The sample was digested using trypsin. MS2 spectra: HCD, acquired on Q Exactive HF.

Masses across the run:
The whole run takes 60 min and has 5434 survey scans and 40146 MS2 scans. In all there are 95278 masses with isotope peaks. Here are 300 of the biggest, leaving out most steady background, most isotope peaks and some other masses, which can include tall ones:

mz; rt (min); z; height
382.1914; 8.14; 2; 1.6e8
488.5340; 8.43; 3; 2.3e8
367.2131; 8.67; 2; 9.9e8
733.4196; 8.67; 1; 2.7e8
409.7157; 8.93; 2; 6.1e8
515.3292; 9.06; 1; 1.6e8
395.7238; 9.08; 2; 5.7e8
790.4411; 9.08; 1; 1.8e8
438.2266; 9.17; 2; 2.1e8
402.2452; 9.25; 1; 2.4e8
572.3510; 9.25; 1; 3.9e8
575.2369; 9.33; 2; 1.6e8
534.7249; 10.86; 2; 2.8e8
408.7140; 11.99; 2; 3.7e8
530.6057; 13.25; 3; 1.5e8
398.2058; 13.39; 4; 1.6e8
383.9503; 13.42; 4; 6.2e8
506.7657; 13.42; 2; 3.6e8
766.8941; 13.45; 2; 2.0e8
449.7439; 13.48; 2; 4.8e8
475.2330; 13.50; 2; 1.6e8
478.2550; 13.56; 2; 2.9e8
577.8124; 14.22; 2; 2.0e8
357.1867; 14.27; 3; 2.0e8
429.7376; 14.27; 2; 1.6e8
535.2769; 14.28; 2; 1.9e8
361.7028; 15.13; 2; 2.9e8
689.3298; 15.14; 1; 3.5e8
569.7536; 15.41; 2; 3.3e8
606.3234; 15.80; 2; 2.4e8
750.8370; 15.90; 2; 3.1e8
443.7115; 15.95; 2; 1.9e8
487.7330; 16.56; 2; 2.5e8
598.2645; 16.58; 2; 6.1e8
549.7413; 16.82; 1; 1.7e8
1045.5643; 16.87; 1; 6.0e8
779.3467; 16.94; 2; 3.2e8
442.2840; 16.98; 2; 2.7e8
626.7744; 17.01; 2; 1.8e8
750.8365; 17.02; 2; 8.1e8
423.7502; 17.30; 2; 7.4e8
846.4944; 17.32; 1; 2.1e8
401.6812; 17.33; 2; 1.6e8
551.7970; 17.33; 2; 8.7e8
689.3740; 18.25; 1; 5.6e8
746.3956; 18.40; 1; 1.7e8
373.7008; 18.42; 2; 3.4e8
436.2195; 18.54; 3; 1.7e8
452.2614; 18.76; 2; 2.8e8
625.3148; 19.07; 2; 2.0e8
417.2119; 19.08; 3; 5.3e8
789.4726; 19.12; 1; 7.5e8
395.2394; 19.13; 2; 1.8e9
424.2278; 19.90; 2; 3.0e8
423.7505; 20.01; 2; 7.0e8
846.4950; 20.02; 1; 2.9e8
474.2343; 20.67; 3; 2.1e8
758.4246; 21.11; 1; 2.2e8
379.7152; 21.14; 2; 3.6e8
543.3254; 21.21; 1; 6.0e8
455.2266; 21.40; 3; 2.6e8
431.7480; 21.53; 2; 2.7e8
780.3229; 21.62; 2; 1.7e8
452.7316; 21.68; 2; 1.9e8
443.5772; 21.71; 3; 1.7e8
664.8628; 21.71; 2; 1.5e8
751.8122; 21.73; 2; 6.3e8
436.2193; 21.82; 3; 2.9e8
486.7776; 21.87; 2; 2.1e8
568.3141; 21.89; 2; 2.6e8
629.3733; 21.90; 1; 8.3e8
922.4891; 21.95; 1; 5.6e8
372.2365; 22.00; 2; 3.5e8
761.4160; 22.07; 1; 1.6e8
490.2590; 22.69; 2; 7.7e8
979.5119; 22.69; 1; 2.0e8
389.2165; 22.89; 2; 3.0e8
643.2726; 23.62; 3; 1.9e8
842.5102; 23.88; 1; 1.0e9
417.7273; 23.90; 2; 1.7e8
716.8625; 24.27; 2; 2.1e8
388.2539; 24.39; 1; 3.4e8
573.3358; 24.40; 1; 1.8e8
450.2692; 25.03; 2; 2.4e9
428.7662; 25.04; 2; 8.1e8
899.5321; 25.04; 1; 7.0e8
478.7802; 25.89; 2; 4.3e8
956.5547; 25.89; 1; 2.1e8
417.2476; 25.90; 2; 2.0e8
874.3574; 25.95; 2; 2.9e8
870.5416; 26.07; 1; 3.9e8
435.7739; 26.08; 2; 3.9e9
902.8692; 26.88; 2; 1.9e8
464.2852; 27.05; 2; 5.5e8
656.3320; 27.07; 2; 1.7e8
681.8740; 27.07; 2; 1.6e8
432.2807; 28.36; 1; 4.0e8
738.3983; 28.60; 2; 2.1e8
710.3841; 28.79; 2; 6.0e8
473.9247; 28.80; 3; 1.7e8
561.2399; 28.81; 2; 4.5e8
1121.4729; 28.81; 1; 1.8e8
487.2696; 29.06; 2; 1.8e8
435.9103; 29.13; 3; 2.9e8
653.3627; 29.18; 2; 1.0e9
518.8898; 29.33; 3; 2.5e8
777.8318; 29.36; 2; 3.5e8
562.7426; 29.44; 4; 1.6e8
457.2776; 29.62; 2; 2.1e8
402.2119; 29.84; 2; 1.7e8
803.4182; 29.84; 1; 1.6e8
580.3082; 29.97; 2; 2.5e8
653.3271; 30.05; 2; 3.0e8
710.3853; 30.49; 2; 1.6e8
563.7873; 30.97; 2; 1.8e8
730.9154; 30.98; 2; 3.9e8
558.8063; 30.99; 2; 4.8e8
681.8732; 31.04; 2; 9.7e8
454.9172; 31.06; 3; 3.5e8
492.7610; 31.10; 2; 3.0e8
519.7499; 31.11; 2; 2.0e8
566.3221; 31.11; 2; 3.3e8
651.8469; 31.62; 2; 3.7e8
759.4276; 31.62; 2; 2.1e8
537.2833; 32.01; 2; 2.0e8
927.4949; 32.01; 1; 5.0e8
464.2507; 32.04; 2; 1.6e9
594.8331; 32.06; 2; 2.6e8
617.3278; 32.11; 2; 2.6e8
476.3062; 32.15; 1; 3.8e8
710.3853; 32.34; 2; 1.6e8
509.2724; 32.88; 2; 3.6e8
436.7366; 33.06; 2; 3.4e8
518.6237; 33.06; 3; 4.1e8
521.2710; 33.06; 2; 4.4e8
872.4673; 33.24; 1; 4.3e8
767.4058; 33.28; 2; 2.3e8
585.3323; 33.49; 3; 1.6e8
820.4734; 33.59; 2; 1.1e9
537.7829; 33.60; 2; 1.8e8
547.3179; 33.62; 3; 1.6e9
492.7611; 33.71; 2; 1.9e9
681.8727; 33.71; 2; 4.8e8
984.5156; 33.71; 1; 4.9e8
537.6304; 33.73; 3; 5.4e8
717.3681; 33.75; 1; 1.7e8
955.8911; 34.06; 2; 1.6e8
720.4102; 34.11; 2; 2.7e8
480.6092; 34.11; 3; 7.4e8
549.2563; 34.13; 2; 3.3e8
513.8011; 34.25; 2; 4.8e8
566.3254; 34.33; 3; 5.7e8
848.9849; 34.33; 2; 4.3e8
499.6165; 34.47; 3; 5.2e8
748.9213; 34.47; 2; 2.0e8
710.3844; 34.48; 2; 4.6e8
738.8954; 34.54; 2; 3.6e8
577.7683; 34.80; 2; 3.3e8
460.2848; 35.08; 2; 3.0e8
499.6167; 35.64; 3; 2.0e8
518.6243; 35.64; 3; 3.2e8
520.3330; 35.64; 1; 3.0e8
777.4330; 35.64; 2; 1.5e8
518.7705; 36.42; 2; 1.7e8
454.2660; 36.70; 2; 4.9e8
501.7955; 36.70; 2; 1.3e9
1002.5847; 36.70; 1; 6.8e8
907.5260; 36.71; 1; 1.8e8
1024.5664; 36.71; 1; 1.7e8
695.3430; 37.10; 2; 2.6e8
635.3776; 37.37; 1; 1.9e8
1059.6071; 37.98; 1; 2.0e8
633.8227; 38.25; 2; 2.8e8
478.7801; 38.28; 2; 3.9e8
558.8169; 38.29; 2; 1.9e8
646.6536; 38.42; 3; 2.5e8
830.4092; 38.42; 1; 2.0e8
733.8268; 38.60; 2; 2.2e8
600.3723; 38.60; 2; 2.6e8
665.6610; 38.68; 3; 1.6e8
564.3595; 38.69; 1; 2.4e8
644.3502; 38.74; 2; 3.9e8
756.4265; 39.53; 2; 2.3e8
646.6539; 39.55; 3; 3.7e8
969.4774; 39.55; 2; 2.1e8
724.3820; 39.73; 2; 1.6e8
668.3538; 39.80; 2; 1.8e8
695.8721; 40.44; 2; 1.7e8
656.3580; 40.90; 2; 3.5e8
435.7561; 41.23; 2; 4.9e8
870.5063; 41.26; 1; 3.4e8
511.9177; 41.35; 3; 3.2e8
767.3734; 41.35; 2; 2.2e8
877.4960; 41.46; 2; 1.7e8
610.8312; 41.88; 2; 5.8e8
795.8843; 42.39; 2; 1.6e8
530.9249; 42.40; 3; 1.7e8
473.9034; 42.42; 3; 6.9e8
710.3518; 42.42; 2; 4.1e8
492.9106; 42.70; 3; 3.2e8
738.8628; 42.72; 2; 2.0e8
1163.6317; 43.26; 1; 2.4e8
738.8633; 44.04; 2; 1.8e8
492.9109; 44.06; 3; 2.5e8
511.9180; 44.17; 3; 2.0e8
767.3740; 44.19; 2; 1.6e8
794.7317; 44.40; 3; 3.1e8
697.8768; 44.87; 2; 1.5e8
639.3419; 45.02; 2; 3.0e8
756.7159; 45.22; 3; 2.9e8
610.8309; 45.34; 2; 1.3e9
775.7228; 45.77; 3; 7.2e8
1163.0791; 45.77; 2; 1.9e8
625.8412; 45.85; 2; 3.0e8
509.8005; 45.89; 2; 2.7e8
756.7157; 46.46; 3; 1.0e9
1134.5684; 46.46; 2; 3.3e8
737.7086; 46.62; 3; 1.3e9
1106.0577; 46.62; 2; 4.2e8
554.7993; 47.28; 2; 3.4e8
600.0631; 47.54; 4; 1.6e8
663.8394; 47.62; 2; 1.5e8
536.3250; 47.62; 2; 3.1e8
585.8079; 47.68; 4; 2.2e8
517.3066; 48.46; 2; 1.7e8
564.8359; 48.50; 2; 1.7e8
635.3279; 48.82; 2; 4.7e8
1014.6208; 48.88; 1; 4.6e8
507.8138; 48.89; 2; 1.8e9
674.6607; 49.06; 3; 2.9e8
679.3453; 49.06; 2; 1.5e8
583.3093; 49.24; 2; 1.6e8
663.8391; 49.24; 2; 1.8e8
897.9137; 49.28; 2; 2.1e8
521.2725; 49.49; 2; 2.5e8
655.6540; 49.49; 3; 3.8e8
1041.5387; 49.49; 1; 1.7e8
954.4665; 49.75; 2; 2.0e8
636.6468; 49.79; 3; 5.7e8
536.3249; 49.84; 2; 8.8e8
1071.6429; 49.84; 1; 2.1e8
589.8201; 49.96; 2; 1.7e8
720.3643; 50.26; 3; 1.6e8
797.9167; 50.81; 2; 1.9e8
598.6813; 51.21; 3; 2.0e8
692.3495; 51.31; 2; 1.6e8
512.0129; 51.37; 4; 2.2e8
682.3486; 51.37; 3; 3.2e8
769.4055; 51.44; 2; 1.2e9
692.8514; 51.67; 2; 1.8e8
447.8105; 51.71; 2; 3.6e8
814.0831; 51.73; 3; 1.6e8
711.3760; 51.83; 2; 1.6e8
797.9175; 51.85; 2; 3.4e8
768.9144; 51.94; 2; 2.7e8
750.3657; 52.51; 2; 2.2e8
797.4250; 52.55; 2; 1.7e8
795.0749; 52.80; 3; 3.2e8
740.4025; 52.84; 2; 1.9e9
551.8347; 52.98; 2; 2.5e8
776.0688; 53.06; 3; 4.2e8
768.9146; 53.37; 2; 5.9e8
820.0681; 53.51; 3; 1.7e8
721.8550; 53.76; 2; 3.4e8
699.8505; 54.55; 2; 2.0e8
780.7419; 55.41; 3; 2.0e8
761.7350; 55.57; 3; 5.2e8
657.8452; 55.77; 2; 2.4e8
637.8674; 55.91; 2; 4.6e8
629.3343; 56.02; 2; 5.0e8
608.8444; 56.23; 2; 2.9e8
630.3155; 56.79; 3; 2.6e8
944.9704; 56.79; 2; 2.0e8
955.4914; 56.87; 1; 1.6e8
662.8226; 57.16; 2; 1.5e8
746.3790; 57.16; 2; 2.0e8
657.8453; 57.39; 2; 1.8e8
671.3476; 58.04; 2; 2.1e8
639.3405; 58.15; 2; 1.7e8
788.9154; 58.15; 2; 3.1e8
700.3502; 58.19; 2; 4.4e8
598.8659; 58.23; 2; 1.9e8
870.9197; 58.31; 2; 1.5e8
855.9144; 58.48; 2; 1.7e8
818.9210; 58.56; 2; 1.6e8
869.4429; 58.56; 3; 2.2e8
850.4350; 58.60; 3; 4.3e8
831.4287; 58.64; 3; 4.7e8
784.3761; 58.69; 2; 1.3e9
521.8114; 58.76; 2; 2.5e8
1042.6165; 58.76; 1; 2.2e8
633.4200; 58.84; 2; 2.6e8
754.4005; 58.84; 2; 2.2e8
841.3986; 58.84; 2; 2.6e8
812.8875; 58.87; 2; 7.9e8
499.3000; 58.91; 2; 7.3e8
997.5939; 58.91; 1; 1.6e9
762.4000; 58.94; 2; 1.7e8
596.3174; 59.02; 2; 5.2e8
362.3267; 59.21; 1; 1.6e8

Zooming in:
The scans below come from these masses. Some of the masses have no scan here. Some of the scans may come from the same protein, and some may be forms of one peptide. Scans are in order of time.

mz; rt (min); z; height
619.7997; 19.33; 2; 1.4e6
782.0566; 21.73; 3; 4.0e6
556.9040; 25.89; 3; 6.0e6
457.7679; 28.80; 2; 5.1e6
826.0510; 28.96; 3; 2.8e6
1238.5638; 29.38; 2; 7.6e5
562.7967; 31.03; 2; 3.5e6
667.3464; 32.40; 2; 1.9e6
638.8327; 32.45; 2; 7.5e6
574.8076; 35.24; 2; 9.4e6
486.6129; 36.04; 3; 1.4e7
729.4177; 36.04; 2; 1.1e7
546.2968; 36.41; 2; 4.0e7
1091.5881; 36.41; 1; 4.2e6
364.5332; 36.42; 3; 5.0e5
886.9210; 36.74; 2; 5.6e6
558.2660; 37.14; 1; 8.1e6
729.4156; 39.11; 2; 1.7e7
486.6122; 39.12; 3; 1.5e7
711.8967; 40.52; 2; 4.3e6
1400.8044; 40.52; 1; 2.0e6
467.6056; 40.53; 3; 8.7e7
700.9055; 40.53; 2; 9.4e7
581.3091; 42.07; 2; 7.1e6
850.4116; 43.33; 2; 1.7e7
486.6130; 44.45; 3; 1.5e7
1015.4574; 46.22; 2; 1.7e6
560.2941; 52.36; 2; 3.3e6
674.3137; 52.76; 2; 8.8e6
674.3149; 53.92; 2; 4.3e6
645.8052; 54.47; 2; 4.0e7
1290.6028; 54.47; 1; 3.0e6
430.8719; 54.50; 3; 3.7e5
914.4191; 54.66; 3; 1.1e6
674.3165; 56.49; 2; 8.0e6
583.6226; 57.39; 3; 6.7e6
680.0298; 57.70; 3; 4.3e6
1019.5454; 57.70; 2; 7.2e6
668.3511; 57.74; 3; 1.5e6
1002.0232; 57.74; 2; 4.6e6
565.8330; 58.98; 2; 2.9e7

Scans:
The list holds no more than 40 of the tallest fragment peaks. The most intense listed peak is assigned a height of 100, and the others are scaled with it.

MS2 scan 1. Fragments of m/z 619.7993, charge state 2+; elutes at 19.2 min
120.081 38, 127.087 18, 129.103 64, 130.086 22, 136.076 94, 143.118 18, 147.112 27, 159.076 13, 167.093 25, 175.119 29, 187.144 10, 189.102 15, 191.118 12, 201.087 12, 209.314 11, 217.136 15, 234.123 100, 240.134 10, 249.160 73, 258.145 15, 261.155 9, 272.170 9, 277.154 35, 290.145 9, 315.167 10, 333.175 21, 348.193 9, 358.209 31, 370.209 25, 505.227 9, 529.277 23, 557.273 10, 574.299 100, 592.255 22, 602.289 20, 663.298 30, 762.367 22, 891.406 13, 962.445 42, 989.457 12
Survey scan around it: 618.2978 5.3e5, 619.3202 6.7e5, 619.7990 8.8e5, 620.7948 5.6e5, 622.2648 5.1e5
Proposed peptides: {"YLAEVATGDD[Carbamidomethyl]K": 0.40, "YLAEVATGD[Carbamidomethyl]DK": 0.35, "another sequence or form": 0.25}
Positional isomers that this scan does not fully resolve.
Assignments (top candidate): Imm-Y 136.076; a2 249.160; y1-18 129.103; y9 962.445; b2 277.154; y6 663.298; y1 147.112; y5 592.255; y1-17 130.086; y7 762.367; y8 891.406; b3 348.193

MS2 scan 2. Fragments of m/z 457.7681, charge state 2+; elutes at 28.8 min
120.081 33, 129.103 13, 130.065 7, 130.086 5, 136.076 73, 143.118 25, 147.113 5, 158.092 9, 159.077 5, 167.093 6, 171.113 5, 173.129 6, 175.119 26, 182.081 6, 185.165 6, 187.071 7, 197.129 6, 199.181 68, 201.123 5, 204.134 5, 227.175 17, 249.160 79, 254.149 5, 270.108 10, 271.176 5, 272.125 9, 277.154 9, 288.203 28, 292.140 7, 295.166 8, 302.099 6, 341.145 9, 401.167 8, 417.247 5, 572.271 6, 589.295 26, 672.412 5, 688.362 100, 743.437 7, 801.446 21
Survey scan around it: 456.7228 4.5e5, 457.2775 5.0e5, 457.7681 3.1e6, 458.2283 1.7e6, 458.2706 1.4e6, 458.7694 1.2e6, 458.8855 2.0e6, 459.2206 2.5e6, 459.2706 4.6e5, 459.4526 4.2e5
Proposed peptides: {"LIVD[Carbamidomethyl]ELR": 0.85, "another sequence or form": 0.15}
Assignments: y5 688.362; a2 199.181; y2 288.203; y4 589.295; y1 175.119; y6 801.446; b2 227.175; VD[Carbamidomethyl] internal 272.125; y1-17 158.092; VD[Carbamidomethyl]E internal 401.167; y4-17 572.271; D[Carbamidomethyl]E internal 302.099; y3 417.247; y2-17 271.176

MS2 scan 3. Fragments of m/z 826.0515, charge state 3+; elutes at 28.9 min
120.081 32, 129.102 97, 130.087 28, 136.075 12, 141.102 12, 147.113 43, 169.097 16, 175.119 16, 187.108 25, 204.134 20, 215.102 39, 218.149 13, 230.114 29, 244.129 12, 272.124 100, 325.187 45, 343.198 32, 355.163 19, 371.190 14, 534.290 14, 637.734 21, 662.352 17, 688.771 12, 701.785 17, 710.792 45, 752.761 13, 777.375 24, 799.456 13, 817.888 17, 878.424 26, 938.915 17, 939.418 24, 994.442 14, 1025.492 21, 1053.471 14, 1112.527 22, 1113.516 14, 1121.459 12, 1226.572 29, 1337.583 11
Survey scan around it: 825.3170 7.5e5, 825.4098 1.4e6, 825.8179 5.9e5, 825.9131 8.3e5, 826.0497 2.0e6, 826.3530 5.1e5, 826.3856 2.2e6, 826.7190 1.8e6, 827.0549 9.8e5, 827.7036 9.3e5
Proposed peptides: {"VDGVTQSSSNFQNSFTDQD[Carbamidomethyl]SKK": 0.60, "VDGVTQSSSNFQNSFTDQDSK[Carbamidomethyl]K": 0.10, "another sequence or form": 0.30}
Positional isomers that this scan does not fully resolve.
Assignments (top candidate): b3 272.124; y1-18 129.102; y1 147.113; b2 215.102; Imm-F 120.081; a4 343.198; TQ internal 230.114; y10 1226.572; y1-17 130.087; y7 878.424; a2 187.108; y16(2+)+i 939.418; y6 777.375; y9 1112.527; y8 1025.492; y5 662.352; y16(2+) 938.915; y18(2+) 1053.471; y17-17(2+) 994.442; b4 371.190; y4 534.290; a3 244.129; y11-17 1337.583

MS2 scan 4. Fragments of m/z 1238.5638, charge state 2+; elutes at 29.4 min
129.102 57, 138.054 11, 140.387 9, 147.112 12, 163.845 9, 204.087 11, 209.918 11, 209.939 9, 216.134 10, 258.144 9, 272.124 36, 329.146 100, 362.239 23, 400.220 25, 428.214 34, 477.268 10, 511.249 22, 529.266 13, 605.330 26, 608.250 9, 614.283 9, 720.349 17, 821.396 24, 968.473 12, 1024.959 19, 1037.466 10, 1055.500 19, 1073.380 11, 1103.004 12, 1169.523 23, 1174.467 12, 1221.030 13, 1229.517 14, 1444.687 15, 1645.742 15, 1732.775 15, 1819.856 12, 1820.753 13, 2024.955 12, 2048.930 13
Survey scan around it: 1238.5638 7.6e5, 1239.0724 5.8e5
Proposed peptides: {"[Carbamidomethyl]-VDGVTQSSSNFQNSFTDQDSKK": 0.60, "VD[Carbamidomethyl]GVTQSSSNFQNSFTDQDSKK": 0.15, "another sequence or form": 0.25}
Positional isomers that this scan does not fully resolve.
Assignments (top candidate): b3 329.146; a1 129.102; b2 272.124; b4 428.214; y5 605.330; a4 400.220; y7 821.396; y3 362.239; b5-18 511.249; y9 1055.500; y18(2+) 1024.959; y6 720.349; y15 1732.775; y14 1645.742; b5 529.266; y18 2048.930; y8 968.473; y1 147.112; y20(2+) 1103.004; y4 477.268; SK internal 216.134; GVT internal 258.144

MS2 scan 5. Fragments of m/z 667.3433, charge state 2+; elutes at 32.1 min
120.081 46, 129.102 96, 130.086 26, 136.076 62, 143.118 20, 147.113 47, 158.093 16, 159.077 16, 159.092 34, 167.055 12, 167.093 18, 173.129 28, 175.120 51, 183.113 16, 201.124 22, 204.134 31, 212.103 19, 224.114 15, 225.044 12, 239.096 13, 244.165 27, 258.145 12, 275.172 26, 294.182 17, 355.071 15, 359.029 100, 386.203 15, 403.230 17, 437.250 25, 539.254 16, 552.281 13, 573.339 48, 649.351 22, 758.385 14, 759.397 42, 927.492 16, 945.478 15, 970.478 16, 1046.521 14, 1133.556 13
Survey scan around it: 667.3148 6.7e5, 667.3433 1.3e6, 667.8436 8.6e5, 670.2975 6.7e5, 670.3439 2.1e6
Proposed peptides: {"LSSTWE[Carbamidomethyl]GIQAGK": 0.75, "another sequence or form": 0.25}
Assignments: y1-18 129.102; y6 573.339; y1 147.113; y7 759.397; Imm-W 159.092; y2 204.134; a2 173.129; y1-17 130.086; y3 275.172; b2 201.124; y4 403.230; b2-18 183.113; y8 945.478; y4-17 386.203; y9 1046.521; y10 1133.556; y3-17 258.145

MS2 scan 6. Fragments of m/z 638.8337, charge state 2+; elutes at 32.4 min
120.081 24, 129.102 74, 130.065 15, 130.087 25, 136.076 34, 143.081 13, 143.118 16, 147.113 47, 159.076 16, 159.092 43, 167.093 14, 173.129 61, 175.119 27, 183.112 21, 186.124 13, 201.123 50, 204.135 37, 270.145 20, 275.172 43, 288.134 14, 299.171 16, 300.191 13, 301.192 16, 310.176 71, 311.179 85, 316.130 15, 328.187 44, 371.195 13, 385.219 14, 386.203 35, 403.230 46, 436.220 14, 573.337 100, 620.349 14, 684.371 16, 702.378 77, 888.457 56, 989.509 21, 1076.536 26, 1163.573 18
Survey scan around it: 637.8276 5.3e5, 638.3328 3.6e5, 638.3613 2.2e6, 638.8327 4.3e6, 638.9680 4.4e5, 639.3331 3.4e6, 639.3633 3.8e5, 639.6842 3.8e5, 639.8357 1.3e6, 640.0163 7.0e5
Proposed peptides: {"LSSTWEGIQAGK": 0.99}
Assignments: y6 573.337; y7 702.378; y1-18 129.102; a2 173.129; y8 888.457; b2 201.123; y1 147.113; y4 403.230; Imm-W 159.092; y3 275.172; y2 204.135; y4-17 386.203; y10 1076.536; y1-17 130.087; b2-18 183.112; y9 989.509; b3-18 270.145; y11 1163.573; GIQ internal 299.171; y7-18 684.371; WE internal 316.130; TW internal 288.134; y4-18 385.219; y8-17(2+) 436.220; b4-18 371.195; y2-18 186.124

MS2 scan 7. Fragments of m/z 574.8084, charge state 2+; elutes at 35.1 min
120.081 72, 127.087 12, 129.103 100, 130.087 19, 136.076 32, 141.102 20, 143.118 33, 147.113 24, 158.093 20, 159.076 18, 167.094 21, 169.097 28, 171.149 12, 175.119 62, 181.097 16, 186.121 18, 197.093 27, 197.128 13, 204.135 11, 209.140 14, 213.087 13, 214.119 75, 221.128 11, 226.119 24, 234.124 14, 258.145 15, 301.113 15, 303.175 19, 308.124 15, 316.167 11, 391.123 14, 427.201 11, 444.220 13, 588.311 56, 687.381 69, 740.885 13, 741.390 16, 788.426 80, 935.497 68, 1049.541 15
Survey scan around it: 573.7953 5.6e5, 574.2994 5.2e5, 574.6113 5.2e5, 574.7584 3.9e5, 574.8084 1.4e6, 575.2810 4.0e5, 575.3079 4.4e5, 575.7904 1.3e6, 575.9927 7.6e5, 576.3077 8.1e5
Proposed peptides: {"VNFTVD[Carbamidomethyl]QIR": 0.70, "another sequence or form": 0.30}
Assignments: y6 788.426; b2 214.119; Imm-F 120.081; y5 687.381; y7 935.497; y1 175.119; y4 588.311; b2-17 197.093; y1-17 158.093; a2 186.121; y8 1049.541; D[Carbamidomethyl]Q internal 301.113

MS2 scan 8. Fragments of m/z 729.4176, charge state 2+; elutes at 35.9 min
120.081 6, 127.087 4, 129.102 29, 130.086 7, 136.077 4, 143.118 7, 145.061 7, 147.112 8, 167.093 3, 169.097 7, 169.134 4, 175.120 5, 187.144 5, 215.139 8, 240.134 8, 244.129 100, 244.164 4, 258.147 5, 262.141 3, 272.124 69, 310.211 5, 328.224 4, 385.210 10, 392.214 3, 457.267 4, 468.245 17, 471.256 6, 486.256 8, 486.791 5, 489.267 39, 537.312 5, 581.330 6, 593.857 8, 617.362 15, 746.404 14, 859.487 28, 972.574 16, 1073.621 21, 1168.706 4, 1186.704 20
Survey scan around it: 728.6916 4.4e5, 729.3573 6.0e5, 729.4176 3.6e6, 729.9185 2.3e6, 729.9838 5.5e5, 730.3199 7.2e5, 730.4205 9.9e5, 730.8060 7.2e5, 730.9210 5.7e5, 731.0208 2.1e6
Proposed peptides: {"D[Carbamidomethyl]VLTIIEKPTGSK": 0.55, "[Carbamidomethyl]-DVLTIIEKPTGSK": 0.20, "another sequence or form": 0.25}
Positional isomers that this scan does not fully resolve.
Assignments (top candidate): a2 244.129; b2 272.124; y5 489.267; y1-18 129.102; y8 859.487; y10 1073.621; y11 1186.704; b4-18 468.245; y9 972.574; y6 617.362; y7 746.404; b3 385.210; y1 147.112; y11(2+) 593.857; LT internal 215.139; b4 486.256; EK-18 internal 240.134; a1 145.061; y1-17 130.086; y5-18 471.256; b5-18 581.330; LT-28 internal 187.144; LTI-18 internal 310.211; y10(2+) 537.312; EK internal 258.147; y9(2+) 486.791; LTI internal 328.224; TIIE internal 457.267; y4 392.214

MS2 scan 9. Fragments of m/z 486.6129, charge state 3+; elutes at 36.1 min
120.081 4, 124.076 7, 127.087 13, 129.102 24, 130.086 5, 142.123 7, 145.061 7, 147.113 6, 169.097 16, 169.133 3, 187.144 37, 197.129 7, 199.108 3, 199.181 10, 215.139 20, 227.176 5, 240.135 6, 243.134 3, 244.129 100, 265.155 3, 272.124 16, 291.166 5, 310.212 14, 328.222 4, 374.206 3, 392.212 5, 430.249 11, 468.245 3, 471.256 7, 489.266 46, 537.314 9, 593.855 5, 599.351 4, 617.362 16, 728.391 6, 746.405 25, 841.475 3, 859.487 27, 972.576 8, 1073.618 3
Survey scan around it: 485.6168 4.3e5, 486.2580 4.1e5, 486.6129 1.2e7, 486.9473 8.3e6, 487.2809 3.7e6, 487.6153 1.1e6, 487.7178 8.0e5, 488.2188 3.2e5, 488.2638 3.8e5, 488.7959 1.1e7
Proposed peptides: {"D[Carbamidomethyl]VLTIIEKPTGSK": 0.45, "[Carbamidomethyl]-DVLTIIEKPTGSK": 0.30, "another sequence or form": 0.25}
Positional isomers that this scan does not fully resolve.
Assignments (top candidate): a2 244.129; y5 489.266; LT-28 internal 187.144; y8 859.487; y7 746.405; y1-18 129.102; LT internal 215.139; b2 272.124; y6 617.362; LTI-18 internal 310.212; y8(2+) 430.249; II-28 internal 199.181; y10(2+) 537.314; y9 972.576; y5-18 471.256; a1 145.061; LT-18 internal 197.129; y1 147.113; y7-18 728.391; y11(2+) 593.855; y3 291.166; II internal 227.176; y4 392.212; y1-17 130.086; LTI internal 328.222; IE internal 243.134; PT internal 199.108; b4-18 468.245; y4-18 374.206; y10 1073.618; b7 841.475

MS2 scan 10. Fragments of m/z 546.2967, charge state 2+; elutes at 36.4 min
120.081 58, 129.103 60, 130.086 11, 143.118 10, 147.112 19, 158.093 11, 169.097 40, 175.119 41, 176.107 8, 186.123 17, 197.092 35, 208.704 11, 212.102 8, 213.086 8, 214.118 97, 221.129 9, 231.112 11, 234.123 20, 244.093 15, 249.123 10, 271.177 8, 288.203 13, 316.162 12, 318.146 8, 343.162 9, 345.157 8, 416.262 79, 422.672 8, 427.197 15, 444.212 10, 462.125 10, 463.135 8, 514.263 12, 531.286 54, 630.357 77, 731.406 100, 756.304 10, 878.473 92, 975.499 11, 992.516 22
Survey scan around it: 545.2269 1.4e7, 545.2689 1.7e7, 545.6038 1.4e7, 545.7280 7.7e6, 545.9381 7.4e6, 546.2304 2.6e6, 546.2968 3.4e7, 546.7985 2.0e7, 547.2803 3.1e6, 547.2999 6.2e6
Proposed peptides: {"VNFTVDQIR": 0.99}
Assignments: y6 731.406; b2 214.118; y7 878.473; y3 416.262; y5 630.357; Imm-F 120.081; y4 531.286; y1 175.119; b2-17 197.092; y8 992.516; a2 186.123; DQ internal 244.093; y2 288.203; y4-17 514.263; FT-18 internal 231.112; y1-17 158.093; FT internal 249.123; TVDQ internal 444.212; FT-28 internal 221.129; VDQ internal 343.162; y2-17 271.177

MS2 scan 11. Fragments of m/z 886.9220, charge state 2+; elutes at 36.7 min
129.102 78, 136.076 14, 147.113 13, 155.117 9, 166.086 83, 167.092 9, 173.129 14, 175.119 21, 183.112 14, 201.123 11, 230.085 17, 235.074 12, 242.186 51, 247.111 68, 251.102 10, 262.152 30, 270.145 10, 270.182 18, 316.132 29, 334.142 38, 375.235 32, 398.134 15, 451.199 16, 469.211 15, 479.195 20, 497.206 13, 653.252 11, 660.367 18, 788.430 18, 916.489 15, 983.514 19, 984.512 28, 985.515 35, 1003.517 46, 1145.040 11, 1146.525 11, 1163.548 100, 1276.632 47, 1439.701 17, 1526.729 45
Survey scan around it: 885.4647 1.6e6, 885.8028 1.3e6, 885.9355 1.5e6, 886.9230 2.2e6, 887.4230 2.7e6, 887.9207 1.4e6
Proposed peptides: {"VM[Oxidation]SYIC[Carbamidomethyl]SQQD[Carbamidomethyl]ILSR": 0.75, "another sequence or form": 0.25}
Assignments: y9 1163.548; b2 247.111; y10 1276.632; y8 1003.517; y12 1526.729; b3 334.142; y8-18 985.515; y3 375.235; y2 262.152; b3-18 316.132; y1 175.119; b4-18 479.195; y5 660.367; y6 788.430; y11 1439.701; a4 469.211; y7 916.489; b2-64 183.112; Imm-Y 136.076; LS-28 internal 173.129; b4 497.206; M[Oxidation]S internal 235.074; y9-17 1146.525; LS internal 201.123; b3-64 270.145; SY internal 251.102

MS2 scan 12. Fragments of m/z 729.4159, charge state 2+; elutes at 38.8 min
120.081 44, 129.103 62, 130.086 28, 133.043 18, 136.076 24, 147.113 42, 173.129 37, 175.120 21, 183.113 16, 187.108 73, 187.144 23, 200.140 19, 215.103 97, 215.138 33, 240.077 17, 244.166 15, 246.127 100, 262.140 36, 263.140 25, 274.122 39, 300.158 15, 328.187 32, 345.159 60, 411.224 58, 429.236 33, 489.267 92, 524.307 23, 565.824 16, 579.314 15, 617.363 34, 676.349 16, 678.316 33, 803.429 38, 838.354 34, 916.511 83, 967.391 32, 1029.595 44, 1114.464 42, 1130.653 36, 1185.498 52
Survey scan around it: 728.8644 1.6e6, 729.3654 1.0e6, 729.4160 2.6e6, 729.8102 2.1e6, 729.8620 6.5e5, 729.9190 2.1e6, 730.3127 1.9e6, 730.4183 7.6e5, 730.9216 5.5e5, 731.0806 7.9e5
Proposed peptides: {"DVLTIIE[Carbamidomethyl]KPTGSK": 0.75, "another sequence or form": 0.25}
Assignments: b2 215.103; y5 489.267; y8 916.511; a2 187.108; y1-18 129.103; b4-18 411.224; y9 1029.595; y1 147.113; y7 803.429; y10 1130.653; y6 617.363; LT internal 215.138; b4 429.236; b3 328.187; y1-17 130.086; LT-28 internal 187.144; b5-18 524.307; y10(2+) 565.824; IE[Carbamidomethyl] internal 300.158

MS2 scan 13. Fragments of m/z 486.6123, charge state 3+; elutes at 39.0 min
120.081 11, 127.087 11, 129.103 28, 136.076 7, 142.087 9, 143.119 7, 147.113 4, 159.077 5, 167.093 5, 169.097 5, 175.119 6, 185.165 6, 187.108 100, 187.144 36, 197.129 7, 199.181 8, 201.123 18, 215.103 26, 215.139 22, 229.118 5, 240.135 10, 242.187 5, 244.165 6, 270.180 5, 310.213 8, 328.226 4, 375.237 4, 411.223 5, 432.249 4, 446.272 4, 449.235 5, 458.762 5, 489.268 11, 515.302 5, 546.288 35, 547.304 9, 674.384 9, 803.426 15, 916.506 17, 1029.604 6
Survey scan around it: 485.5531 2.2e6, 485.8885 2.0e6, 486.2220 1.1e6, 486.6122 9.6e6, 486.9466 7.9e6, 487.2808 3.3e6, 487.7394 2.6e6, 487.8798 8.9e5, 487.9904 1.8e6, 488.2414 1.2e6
Proposed peptides: unidentified

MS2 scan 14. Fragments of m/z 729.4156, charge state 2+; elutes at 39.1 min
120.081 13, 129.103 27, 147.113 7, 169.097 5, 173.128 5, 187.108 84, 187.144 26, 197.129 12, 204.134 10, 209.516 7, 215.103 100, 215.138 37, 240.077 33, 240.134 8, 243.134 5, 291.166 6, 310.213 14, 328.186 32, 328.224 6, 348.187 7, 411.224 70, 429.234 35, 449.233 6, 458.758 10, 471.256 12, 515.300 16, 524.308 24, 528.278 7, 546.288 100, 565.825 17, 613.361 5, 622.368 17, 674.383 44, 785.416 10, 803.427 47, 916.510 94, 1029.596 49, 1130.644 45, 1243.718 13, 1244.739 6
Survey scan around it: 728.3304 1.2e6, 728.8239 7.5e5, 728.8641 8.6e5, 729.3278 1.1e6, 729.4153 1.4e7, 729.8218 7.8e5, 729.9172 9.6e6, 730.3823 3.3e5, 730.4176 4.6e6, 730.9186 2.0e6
Proposed peptides: no reliable match

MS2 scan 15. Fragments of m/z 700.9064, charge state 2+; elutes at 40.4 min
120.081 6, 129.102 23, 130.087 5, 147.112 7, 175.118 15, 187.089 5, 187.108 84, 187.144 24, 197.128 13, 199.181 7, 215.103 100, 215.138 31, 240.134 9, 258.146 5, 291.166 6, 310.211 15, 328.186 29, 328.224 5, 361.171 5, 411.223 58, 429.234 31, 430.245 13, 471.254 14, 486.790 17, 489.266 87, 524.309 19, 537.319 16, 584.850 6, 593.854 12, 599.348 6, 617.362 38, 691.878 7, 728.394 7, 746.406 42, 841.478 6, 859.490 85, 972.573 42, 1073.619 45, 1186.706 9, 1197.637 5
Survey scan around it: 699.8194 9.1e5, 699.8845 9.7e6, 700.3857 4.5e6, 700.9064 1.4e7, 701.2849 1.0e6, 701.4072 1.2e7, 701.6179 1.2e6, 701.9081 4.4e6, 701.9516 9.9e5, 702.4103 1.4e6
Proposed peptides: {"DVLTIIEKPTGSK": 0.99}
Assignments: b2 215.103; y5 489.266; y8 859.490; a2 187.108; b4-18 411.223; y10 1073.619; y7 746.406; y9 972.573; y6 617.362; b4 429.234; LT internal 215.138; b3 328.186; LT-28 internal 187.144; y1-18 129.102; b5-18 524.309; y9(2+) 486.790; y10(2+) 537.319; LTI-18 internal 310.211; y5-18 471.254; y8(2+) 430.245; LT-18 internal 197.128; y11(2+) 593.854; y11 1186.706; EK-18 internal 240.134; y1 147.112; y7-18 728.394; y11-18(2+) 584.850; y3 291.166; y8-18 841.478; y6-18 599.348; LTI internal 328.224; EK internal 258.146; y1-17 130.087

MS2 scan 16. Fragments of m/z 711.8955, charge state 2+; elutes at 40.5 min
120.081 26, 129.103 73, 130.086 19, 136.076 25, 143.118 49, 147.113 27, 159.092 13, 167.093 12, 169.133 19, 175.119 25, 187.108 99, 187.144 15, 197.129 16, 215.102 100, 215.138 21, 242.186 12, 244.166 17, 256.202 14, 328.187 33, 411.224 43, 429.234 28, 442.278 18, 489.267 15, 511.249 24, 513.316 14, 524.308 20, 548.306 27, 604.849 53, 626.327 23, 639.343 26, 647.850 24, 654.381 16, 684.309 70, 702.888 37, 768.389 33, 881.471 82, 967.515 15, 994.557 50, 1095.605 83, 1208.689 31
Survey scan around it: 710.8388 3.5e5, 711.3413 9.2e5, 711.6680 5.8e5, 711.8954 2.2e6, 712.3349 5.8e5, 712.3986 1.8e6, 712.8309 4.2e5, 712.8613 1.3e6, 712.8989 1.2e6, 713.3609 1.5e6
Proposed peptides: no peptide assigned

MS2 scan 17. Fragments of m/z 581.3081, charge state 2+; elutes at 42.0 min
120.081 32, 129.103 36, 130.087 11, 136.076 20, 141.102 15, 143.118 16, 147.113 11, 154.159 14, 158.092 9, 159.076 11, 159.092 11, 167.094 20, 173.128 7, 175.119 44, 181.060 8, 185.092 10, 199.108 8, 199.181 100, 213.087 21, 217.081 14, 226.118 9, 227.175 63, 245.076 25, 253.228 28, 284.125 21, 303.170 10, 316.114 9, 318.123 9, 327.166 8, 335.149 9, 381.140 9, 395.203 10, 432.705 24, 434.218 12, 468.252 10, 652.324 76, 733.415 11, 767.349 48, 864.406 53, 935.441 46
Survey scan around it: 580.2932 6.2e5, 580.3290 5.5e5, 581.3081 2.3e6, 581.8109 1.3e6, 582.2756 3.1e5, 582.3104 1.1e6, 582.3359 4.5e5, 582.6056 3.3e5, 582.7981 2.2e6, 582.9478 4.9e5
Proposed peptides: {"IIAPDAFVC[Carbamidomethyl]R": 0.99}
Assignments: a2 199.181; y5 652.324; b2 227.175; y7 864.406; y6 767.349; y8 935.441; y1 175.119; Imm-F 120.081; y7(2+) 432.705; APD internal 284.125; PD internal 213.087; y3 434.218; PD-28 internal 185.092; y1-17 158.092; y2 335.149; y2-17 318.123

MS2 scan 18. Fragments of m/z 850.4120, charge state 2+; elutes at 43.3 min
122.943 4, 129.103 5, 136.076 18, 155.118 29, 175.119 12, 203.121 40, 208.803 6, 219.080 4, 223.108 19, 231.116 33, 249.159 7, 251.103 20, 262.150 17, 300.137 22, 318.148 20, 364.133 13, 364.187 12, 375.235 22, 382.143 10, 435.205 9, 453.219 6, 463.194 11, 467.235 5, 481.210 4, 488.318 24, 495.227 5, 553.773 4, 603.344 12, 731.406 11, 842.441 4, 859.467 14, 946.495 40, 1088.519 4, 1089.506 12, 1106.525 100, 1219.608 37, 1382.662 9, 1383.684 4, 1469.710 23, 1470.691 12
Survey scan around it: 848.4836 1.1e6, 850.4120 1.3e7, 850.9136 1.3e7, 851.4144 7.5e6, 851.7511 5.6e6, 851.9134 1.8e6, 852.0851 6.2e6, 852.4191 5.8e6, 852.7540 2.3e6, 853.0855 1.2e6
Proposed peptides: {"VMSYIC[Carbamidomethyl]SQQDILSR": 0.99}
Assignments: y9 1106.525; a2 203.121; y8 946.495; y10 1219.608; b2 231.116; y4 488.318; y12 1469.710; y3 375.235; b3-18 300.137; SY internal 251.103; b3 318.148; SY-28 internal 223.108; Imm-Y 136.076; y2 262.150; y7 859.467; MSY-18 internal 364.133; y1 175.119; y9-17 1089.506; y5 603.344; SYI internal 364.187; y6 731.406; MSY internal 382.143; y11 1382.662; a4 453.219; MSYI internal 495.227; y7-17 842.441; b4 481.210; y9-18 1088.519; MS internal 219.080

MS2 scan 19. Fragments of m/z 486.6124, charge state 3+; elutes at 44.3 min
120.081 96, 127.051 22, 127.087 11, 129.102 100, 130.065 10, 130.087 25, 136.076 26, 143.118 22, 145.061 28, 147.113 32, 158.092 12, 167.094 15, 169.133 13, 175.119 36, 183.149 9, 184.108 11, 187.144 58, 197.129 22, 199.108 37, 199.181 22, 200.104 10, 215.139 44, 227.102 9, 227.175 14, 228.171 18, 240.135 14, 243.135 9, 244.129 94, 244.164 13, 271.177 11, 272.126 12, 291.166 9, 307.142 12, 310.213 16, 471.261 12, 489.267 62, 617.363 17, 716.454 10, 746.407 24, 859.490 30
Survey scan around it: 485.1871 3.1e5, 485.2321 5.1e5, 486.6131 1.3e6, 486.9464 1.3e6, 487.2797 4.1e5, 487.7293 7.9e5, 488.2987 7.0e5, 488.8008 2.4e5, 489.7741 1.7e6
Proposed peptides: {"D[Carbamidomethyl]VLTIIEKPTGSK": 0.50, "[Carbamidomethyl]-DVLTIIEKPTGSK": 0.25, "another sequence or form": 0.25}
Positional isomers that this scan does not fully resolve.
Assignments (top candidate): y1-18 129.102; a2 244.129; y5 489.267; y1 147.113; y8 859.490; a1 145.061; y1-17 130.087; y7 746.407; y6 617.363; b2 272.126; y5-18 471.261; y3 291.166

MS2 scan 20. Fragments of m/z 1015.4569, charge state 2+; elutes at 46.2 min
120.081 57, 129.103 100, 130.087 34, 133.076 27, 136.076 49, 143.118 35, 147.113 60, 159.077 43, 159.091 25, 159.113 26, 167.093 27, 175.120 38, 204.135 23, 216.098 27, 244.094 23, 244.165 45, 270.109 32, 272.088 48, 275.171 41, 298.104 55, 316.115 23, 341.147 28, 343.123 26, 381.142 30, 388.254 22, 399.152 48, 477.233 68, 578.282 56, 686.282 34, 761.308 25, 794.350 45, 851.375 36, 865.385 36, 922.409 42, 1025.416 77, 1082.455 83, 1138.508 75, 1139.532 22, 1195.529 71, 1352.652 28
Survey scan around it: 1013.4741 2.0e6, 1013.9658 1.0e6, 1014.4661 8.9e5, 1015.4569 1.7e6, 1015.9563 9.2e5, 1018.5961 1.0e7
Proposed peptides: not identified

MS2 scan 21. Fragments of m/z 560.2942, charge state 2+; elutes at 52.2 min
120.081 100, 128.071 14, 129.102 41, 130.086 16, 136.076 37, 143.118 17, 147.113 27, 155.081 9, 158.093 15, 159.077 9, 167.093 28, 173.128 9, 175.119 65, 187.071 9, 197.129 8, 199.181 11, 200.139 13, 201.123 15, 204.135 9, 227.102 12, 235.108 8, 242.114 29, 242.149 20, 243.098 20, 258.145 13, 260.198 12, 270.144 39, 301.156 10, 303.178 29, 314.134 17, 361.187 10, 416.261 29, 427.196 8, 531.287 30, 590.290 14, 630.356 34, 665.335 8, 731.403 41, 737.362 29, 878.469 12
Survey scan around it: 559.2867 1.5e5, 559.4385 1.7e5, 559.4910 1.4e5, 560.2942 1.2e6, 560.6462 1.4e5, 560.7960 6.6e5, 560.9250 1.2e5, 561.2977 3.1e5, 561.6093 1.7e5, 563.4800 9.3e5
Relative to scan 10, this peptide measures about 28.00 Da heavier. Recurring here: that scan's y1, y3, y4, y5, y6 and y7. Moved by the same mass: that scan's b2 to 242.114.
Proposed peptides: {"[Formyl]-VNFTVDQIR": 0.90}
Assignments: Imm-F 120.081; y1 175.119; y6 731.403; y5 630.356; y4 531.287; y3 416.261; b2 242.114; QI internal 242.149; TV internal 201.123; y1-17 158.093; b1 128.071; y7 878.469; a3 361.187; TV-28 internal 173.128

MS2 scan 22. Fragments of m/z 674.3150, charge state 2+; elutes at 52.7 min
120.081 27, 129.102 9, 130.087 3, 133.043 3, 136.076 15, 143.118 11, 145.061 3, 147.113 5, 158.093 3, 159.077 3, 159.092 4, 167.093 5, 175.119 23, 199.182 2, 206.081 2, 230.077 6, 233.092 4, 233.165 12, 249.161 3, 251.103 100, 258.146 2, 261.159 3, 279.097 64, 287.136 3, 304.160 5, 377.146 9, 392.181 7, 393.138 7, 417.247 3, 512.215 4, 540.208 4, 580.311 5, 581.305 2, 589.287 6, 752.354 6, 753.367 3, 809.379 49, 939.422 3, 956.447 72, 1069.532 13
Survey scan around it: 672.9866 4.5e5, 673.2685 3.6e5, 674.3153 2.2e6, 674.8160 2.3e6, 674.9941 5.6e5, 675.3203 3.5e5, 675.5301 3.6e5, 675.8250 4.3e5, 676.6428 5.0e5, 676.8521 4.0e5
Proposed peptides: {"DYIFGD[Carbamidomethyl]YIER": 0.90}
Assignments: a2 251.103; y7 956.447; b2 279.097; y6 809.379; Imm-F 120.081; y1 175.119; Imm-Y 136.076; y8 1069.532; IF-28 internal 233.165; FGD[Carbamidomethyl] internal 377.146; b3 392.181; GD[Carbamidomethyl]Y internal 393.138; y5 752.354; GD[Carbamidomethyl] internal 230.077; y4 580.311; y2 304.160; FGD[Carbamidomethyl]Y internal 540.208; y2-17 287.136; y1-17 158.093; IF internal 261.159; y3 417.247; y7-17 939.422

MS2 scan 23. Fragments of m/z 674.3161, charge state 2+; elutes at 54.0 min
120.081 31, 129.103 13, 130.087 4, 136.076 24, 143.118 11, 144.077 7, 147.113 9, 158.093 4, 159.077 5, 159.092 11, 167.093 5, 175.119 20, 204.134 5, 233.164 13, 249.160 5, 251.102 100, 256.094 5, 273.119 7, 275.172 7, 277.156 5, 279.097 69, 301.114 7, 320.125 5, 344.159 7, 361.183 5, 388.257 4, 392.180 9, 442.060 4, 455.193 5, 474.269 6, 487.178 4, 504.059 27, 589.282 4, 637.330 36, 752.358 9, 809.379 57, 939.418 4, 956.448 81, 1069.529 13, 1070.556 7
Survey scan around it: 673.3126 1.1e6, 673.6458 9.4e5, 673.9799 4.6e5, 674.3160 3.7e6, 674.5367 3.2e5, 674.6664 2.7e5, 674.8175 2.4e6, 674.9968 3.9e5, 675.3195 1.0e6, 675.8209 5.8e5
Same precursor as scan 22. A modification may sit on another residue here, which would move the fragments between the two sites. The peaks in common include scan 22's b2, b3, y1, y5, y6, y7 and y8.
Proposed peptides: {"DYIFGDYIE[Carbamidomethyl]R": 0.90}
Assignments: a2 251.102; y7 956.448; b2 279.097; y6 809.379; y4 637.330; Imm-F 120.081; Imm-Y 136.076; y1 175.119; y8 1069.529; b3 392.180; y5 752.358; y2-17 344.159; y3 474.269; FGD internal 320.125; YI-28 internal 249.160; y2 361.183; YI internal 277.156; y7-17 939.418; y1-17 158.093

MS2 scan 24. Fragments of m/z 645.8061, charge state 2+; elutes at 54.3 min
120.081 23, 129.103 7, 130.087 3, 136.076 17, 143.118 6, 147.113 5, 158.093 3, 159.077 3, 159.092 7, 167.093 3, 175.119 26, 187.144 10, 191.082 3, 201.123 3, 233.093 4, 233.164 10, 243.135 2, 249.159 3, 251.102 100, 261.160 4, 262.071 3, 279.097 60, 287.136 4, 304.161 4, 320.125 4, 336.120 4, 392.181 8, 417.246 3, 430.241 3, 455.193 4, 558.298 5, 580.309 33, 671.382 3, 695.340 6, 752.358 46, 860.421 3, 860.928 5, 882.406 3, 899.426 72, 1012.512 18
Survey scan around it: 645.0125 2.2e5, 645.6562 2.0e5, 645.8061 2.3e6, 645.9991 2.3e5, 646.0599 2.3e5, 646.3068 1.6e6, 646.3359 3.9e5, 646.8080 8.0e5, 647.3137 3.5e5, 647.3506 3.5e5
Relative to scan 22, the neutral mass is about 57.02 Da lighter. Shared peaks include scan 22's b2, b3, y1, y2, y3 and y4. Moved by the same mass: that scan's y5 to 695.340, y6 to 752.358, y7 to 899.426, y8 to 1012.512.
Proposed peptides: {"DYIFGDYIER": 0.99}
Assignments: a2 251.102; y7 899.426; b2 279.097; y6 752.358; y4 580.309; y1 175.119; Imm-F 120.081; y8 1012.512; Imm-Y 136.076; IF-28 internal 233.164; b3 392.181; y5 695.340; FGD internal 320.125; GDY internal 336.120; y2-17 287.136; IF internal 261.160; y2 304.161; y1-17 158.093; y7-17 882.406; y3 417.246; IE internal 243.135

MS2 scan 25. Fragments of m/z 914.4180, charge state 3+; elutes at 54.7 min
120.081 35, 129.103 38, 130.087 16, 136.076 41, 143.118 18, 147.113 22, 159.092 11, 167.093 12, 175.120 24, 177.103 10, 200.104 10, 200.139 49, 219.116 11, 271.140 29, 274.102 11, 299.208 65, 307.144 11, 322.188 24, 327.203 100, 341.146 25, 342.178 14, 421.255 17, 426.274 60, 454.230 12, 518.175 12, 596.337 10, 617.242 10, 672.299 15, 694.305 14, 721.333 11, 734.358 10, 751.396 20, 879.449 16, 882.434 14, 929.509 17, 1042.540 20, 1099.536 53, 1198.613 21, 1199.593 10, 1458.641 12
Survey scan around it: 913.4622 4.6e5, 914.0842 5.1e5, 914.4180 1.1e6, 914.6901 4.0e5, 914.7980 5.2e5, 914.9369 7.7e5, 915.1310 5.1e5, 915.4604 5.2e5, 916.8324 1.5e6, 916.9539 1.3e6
Proposed peptides: {"AAQAQGQSC[Carbamidomethyl]EYSLM[Oxidation]VGYQC[Carbamidomethyl]GLVFR with an M+2 precursor": 0.85, "another sequence or form": 0.15}
Assignments: y9 1099.536; Imm-Y 136.076; Imm-F 120.081; b3 271.140; y1 175.120; y2 322.188; y10 1198.613; y6 751.396; y3 421.255; y7 879.449; b4 342.178; y6-17 734.358

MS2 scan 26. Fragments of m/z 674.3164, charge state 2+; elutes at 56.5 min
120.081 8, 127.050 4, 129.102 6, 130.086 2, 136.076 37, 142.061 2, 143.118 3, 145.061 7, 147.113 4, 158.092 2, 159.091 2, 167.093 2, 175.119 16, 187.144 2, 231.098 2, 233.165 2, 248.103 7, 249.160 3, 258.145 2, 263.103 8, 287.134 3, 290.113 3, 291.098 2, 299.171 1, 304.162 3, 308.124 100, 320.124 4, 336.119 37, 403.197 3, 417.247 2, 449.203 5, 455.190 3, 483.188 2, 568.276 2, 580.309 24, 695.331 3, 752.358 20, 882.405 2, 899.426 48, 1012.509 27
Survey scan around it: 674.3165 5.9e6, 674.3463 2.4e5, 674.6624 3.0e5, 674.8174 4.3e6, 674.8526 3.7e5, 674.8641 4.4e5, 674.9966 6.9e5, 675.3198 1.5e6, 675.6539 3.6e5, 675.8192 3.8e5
Proposed peptides: {"[Carbamidomethyl]-DYIFGDYIER": 0.45, "D[Carbamidomethyl]YIFGDYIER": 0.30, "another sequence or form": 0.25}
Positional isomers that this scan does not fully resolve.
Assignments (top candidate): a2 308.124; y7 899.426; b2 336.119; Imm-Y 136.076; y8 1012.509; y4 580.309; y6 752.358; y1 175.119; Imm-F 120.081; a1 145.061; b3 449.203; FGD internal 320.124; y2-17 287.134; y5 695.331; y2 304.162; FGDY internal 483.188; y7-17 882.405; y1-17 158.092; y3 417.247

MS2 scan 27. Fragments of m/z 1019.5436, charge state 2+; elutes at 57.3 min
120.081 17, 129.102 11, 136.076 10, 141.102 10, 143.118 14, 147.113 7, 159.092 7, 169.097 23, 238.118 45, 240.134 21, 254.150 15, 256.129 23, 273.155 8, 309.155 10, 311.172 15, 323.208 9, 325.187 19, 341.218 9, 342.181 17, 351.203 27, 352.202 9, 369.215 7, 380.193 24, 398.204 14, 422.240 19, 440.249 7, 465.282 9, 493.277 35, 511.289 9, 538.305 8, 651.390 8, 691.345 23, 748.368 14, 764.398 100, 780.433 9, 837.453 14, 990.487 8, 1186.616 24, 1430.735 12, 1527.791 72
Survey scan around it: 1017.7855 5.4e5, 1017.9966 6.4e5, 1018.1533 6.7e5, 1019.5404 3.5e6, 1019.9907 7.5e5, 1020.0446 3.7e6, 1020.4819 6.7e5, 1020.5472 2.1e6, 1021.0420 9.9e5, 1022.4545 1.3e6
Proposed peptides: {"AAPASIPPFPVLE[Carbamidomethyl]PVTSC[Carbamidomethyl]K": 0.65, "another sequence or form": 0.35}
Assignments: y13(2+) 764.398; y13 1527.791; PAS-18 internal 238.118; b6-18 493.277; b5-18 380.193; y10 1186.616; AP internal 169.097; PAS internal 256.129; y6 691.345; b3 240.134; Imm-F 120.081; PPF internal 342.181; b4 311.172; b5 398.204; y12 1430.735; y1-18 129.102; AP-28 internal 141.102; b6 511.289; PPFPV internal 538.305; y8 990.487; PPFPVL internal 651.390; PASI internal 369.215; y1 147.113

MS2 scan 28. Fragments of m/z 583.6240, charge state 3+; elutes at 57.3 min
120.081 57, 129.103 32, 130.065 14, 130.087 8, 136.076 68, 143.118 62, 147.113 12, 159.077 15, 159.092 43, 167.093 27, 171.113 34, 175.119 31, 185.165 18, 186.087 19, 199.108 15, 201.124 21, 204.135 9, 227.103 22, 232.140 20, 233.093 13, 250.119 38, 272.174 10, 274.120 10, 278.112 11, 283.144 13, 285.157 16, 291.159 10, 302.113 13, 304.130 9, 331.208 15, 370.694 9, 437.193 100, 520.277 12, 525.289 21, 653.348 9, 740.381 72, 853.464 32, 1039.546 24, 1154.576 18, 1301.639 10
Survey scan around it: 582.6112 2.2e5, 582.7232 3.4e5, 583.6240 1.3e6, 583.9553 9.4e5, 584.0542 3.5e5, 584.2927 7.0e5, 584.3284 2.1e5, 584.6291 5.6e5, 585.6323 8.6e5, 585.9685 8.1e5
Proposed peptides: {"VANYFDWISQH[Carbamidomethyl]VGR": 0.90}
Assignments: y6 740.381; Imm-Y 136.076; a2 143.118; Imm-F 120.081; Imm-W 159.092; NY-28 internal 250.119; b2 171.113; y7 853.464; y1 175.119; y8 1039.546; y4 525.289; IS internal 201.124; y2 232.140; AN internal 186.087; y9 1154.576; b3 285.157; y3 331.208; DW internal 302.113; y8(2+) 520.277; NY internal 278.112; y10 1301.639; DW-28 internal 274.120; y6(2+) 370.694; y5 653.348

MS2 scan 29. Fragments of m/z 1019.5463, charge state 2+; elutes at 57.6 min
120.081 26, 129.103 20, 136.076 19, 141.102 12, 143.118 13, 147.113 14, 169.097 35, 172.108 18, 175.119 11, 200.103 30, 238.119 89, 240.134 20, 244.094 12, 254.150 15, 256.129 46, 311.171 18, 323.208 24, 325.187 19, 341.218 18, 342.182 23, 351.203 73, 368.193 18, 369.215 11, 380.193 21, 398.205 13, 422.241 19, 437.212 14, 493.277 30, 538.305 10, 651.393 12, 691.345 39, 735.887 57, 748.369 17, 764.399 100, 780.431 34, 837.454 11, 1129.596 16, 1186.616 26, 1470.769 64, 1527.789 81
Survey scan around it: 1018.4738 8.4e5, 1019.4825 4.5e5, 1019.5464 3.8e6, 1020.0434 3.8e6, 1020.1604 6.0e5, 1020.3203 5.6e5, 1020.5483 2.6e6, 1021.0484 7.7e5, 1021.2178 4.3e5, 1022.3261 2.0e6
Proposed peptides: {"AAPASIPPFPVLE[Carbamidomethyl]PVTSC[Carbamidomethyl]K": 0.30, "another sequence or form": 0.70}
Assignments: y13(2+) 764.399; PAS-18 internal 238.119; y13 1527.789; PAS internal 256.129; y6 691.345; b6-18 493.277; Imm-F 120.081; y10 1186.616; PPF internal 342.182; b5-18 380.193; y1-18 129.103; b3 240.134; b4 311.171; y1 147.113; b5 398.205; PASI internal 369.215; PPFPV internal 538.305

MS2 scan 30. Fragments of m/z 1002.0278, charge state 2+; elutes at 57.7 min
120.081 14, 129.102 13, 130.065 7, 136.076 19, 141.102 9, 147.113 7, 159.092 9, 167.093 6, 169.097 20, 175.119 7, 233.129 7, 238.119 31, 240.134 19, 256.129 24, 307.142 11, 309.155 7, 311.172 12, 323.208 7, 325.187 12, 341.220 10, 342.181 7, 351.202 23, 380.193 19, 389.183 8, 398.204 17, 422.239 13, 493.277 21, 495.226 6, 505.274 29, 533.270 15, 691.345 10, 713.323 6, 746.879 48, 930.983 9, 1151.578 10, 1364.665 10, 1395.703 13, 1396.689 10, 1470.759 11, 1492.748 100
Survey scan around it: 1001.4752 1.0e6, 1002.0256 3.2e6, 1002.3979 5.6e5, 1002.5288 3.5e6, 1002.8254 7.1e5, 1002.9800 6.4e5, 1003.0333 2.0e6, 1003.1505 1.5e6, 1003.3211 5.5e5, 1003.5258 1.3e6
Proposed peptides: {"AAPASIPPFPVLEPVTSC[Carbamidomethyl]K with a sodium ion in place of a proton (+21.982 Da); the site is not settled": 0.90}
Assignments: y13 1492.748; y13(2+) 746.879; PAS-18 internal 238.119; PAS internal 256.129; b6-18 493.277; AP internal 169.097; b5-18 380.193; b3 240.134; b5 398.204; Imm-F 120.081; y1-18 129.102; y12 1395.703; b4 311.172; y2 307.142; y6 691.345; y10 1151.578; y17(2+) 930.983; AP-28 internal 141.102; PPF internal 342.181; y1 147.113; y4 495.226

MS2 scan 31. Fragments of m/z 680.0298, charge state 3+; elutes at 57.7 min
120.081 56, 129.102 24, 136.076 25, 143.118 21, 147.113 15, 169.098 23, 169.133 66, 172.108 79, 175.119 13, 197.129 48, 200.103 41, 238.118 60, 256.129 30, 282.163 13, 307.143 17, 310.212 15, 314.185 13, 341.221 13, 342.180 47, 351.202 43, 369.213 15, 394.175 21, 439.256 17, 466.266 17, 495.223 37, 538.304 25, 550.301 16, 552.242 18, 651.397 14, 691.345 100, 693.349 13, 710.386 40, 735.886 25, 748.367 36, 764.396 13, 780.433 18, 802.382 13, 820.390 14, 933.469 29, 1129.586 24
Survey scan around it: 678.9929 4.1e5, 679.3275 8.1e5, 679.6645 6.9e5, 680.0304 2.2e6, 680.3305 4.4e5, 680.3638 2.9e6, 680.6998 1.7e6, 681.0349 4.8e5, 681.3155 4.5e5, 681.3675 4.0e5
Relative to scan 30, the neutral mass is about 35.03 Da heavier. Recurring here: scan 30's y1, y2, y4 and y6.
Proposed peptides: {"[Carbamidomethyl]-AAPASIPPFPVLEPVTSC[Carbamidomethyl]K": 0.70, "another sequence or form": 0.30}
Assignments: y6 691.345; a2 172.108; PV-28 internal 169.133; PAS-18 internal 238.118; Imm-F 120.081; PV internal 197.129; PPF internal 342.180; b2 200.103; y4 495.223; PAS internal 256.129; y8 933.469; y13(2+) 735.886; PPFPV internal 538.304; y1-18 129.102; y10 1129.586; AP internal 169.098; y3 394.175; y2 307.143; PASIP internal 466.266; PVLE internal 439.256; b6-18 550.301; PVL internal 310.212; PASI internal 369.213; y1 147.113; y7 820.390; y7-18 802.382

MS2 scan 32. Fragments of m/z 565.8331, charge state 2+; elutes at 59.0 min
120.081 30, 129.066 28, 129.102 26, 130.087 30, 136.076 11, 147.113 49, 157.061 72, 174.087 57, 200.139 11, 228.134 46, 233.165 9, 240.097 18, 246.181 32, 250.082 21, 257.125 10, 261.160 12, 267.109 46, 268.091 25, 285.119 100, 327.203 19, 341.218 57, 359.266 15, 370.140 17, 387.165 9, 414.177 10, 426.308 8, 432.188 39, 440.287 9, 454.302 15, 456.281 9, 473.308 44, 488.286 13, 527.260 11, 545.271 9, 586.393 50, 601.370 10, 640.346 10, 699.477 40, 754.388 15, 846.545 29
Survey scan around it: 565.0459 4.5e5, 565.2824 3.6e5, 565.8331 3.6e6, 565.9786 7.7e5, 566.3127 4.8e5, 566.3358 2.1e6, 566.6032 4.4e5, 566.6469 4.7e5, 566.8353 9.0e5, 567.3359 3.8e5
Proposed peptides: {"[Formyl]-QQFLINLVK": 0.90}
Assignments: b2 285.119; b1 157.061; LIN internal 341.218; y5 586.393; y1 147.113; IN internal 228.134; b2-18 267.109; y4 473.308; y6 699.477; b3 432.188; y2 246.181; Imm-F 120.081; y1-17 130.087; y7 846.545; a1 129.066; y1-18 129.102; b2-17 268.091; NLV internal 327.203; b6-18 754.388; y3 359.266; LINL internal 454.302; FLIN internal 488.286; FL internal 261.160; IN-28 internal 200.139; b4-18 527.260; a2 257.125; b3-18 414.177; b5-18 640.346; FL-28 internal 233.165; y4-17 456.281; INLV internal 440.287; b4 545.271

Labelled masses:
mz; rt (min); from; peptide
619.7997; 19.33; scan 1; YLAEVATGDD[Carbamidomethyl]K (only a guess)
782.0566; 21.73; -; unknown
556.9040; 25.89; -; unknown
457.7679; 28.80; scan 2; LIVD[Carbamidomethyl]ELR
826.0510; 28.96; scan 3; VDGVTQSSSNFQNSFTDQD[Carbamidomethyl]SKK (uncertain)
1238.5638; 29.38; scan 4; [Carbamidomethyl]-VDGVTQSSSNFQNSFTDQDSKK (uncertain)
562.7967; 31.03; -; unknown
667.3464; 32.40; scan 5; LSSTWE[Carbamidomethyl]GIQAGK (uncertain)
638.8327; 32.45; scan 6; LSSTWEGIQAGK
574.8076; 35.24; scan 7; VNFTVD[Carbamidomethyl]QIR (uncertain)
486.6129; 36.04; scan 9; D[Carbamidomethyl]VLTIIEKPTGSK (only a guess)
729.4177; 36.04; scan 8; D[Carbamidomethyl]VLTIIEKPTGSK (uncertain)
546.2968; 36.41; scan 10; VNFTVDQIR
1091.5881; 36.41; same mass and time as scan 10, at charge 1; VNFTVDQIR
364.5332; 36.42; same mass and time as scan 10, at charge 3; VNFTVDQIR
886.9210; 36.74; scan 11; VM[Oxidation]SYIC[Carbamidomethyl]SQQD[Carbamidomethyl]ILSR (uncertain)
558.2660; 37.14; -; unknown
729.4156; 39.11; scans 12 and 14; DVLTIIE[Carbamidomethyl]KPTGSK (uncertain)
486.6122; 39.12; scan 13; unknown
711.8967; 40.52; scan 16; unknown
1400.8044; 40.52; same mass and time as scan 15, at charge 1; DVLTIIEKPTGSK
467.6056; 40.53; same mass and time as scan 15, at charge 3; DVLTIIEKPTGSK
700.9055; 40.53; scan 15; DVLTIIEKPTGSK
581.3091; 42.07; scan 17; IIAPDAFVC[Carbamidomethyl]R
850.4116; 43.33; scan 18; VMSYIC[Carbamidomethyl]SQQDILSR
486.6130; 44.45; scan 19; D[Carbamidomethyl]VLTIIEKPTGSK (only a guess)
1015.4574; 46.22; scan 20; unknown
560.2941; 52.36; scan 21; [Formyl]-VNFTVDQIR
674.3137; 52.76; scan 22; DYIFGD[Carbamidomethyl]YIER
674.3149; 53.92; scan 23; DYIFGDYIE[Carbamidomethyl]R
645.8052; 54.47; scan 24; DYIFGDYIER
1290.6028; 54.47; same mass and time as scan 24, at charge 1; DYIFGDYIER
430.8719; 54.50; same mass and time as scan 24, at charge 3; DYIFGDYIER
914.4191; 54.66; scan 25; AAQAQGQSC[Carbamidomethyl]EYSLM[Oxidation]VGYQC[Carbamidomethyl]GLVFR with an M+2 precursor
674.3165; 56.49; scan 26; [Carbamidomethyl]-DYIFGDYIER (only a guess)
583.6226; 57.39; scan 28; VANYFDWISQH[Carbamidomethyl]VGR
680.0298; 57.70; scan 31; [Carbamidomethyl]-AAPASIPPFPVLEPVTSC[Carbamidomethyl]K (uncertain)
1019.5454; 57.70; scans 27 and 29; AAPASIPPFPVLE[Carbamidomethyl]PVTSC[Carbamidomethyl]K (uncertain)
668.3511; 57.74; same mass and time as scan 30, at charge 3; AAPASIPPFPVLEPVTSC[Carbamidomethyl]K with a sodium ion in place of a proton (+21.982 Da) (unlocalised)
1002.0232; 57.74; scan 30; AAPASIPPFPVLEPVTSC[Carbamidomethyl]K, carrying a sodium ion in place of a proton (+21.982 Da) at an undetermined site
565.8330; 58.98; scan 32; [Formyl]-QQFLINLVK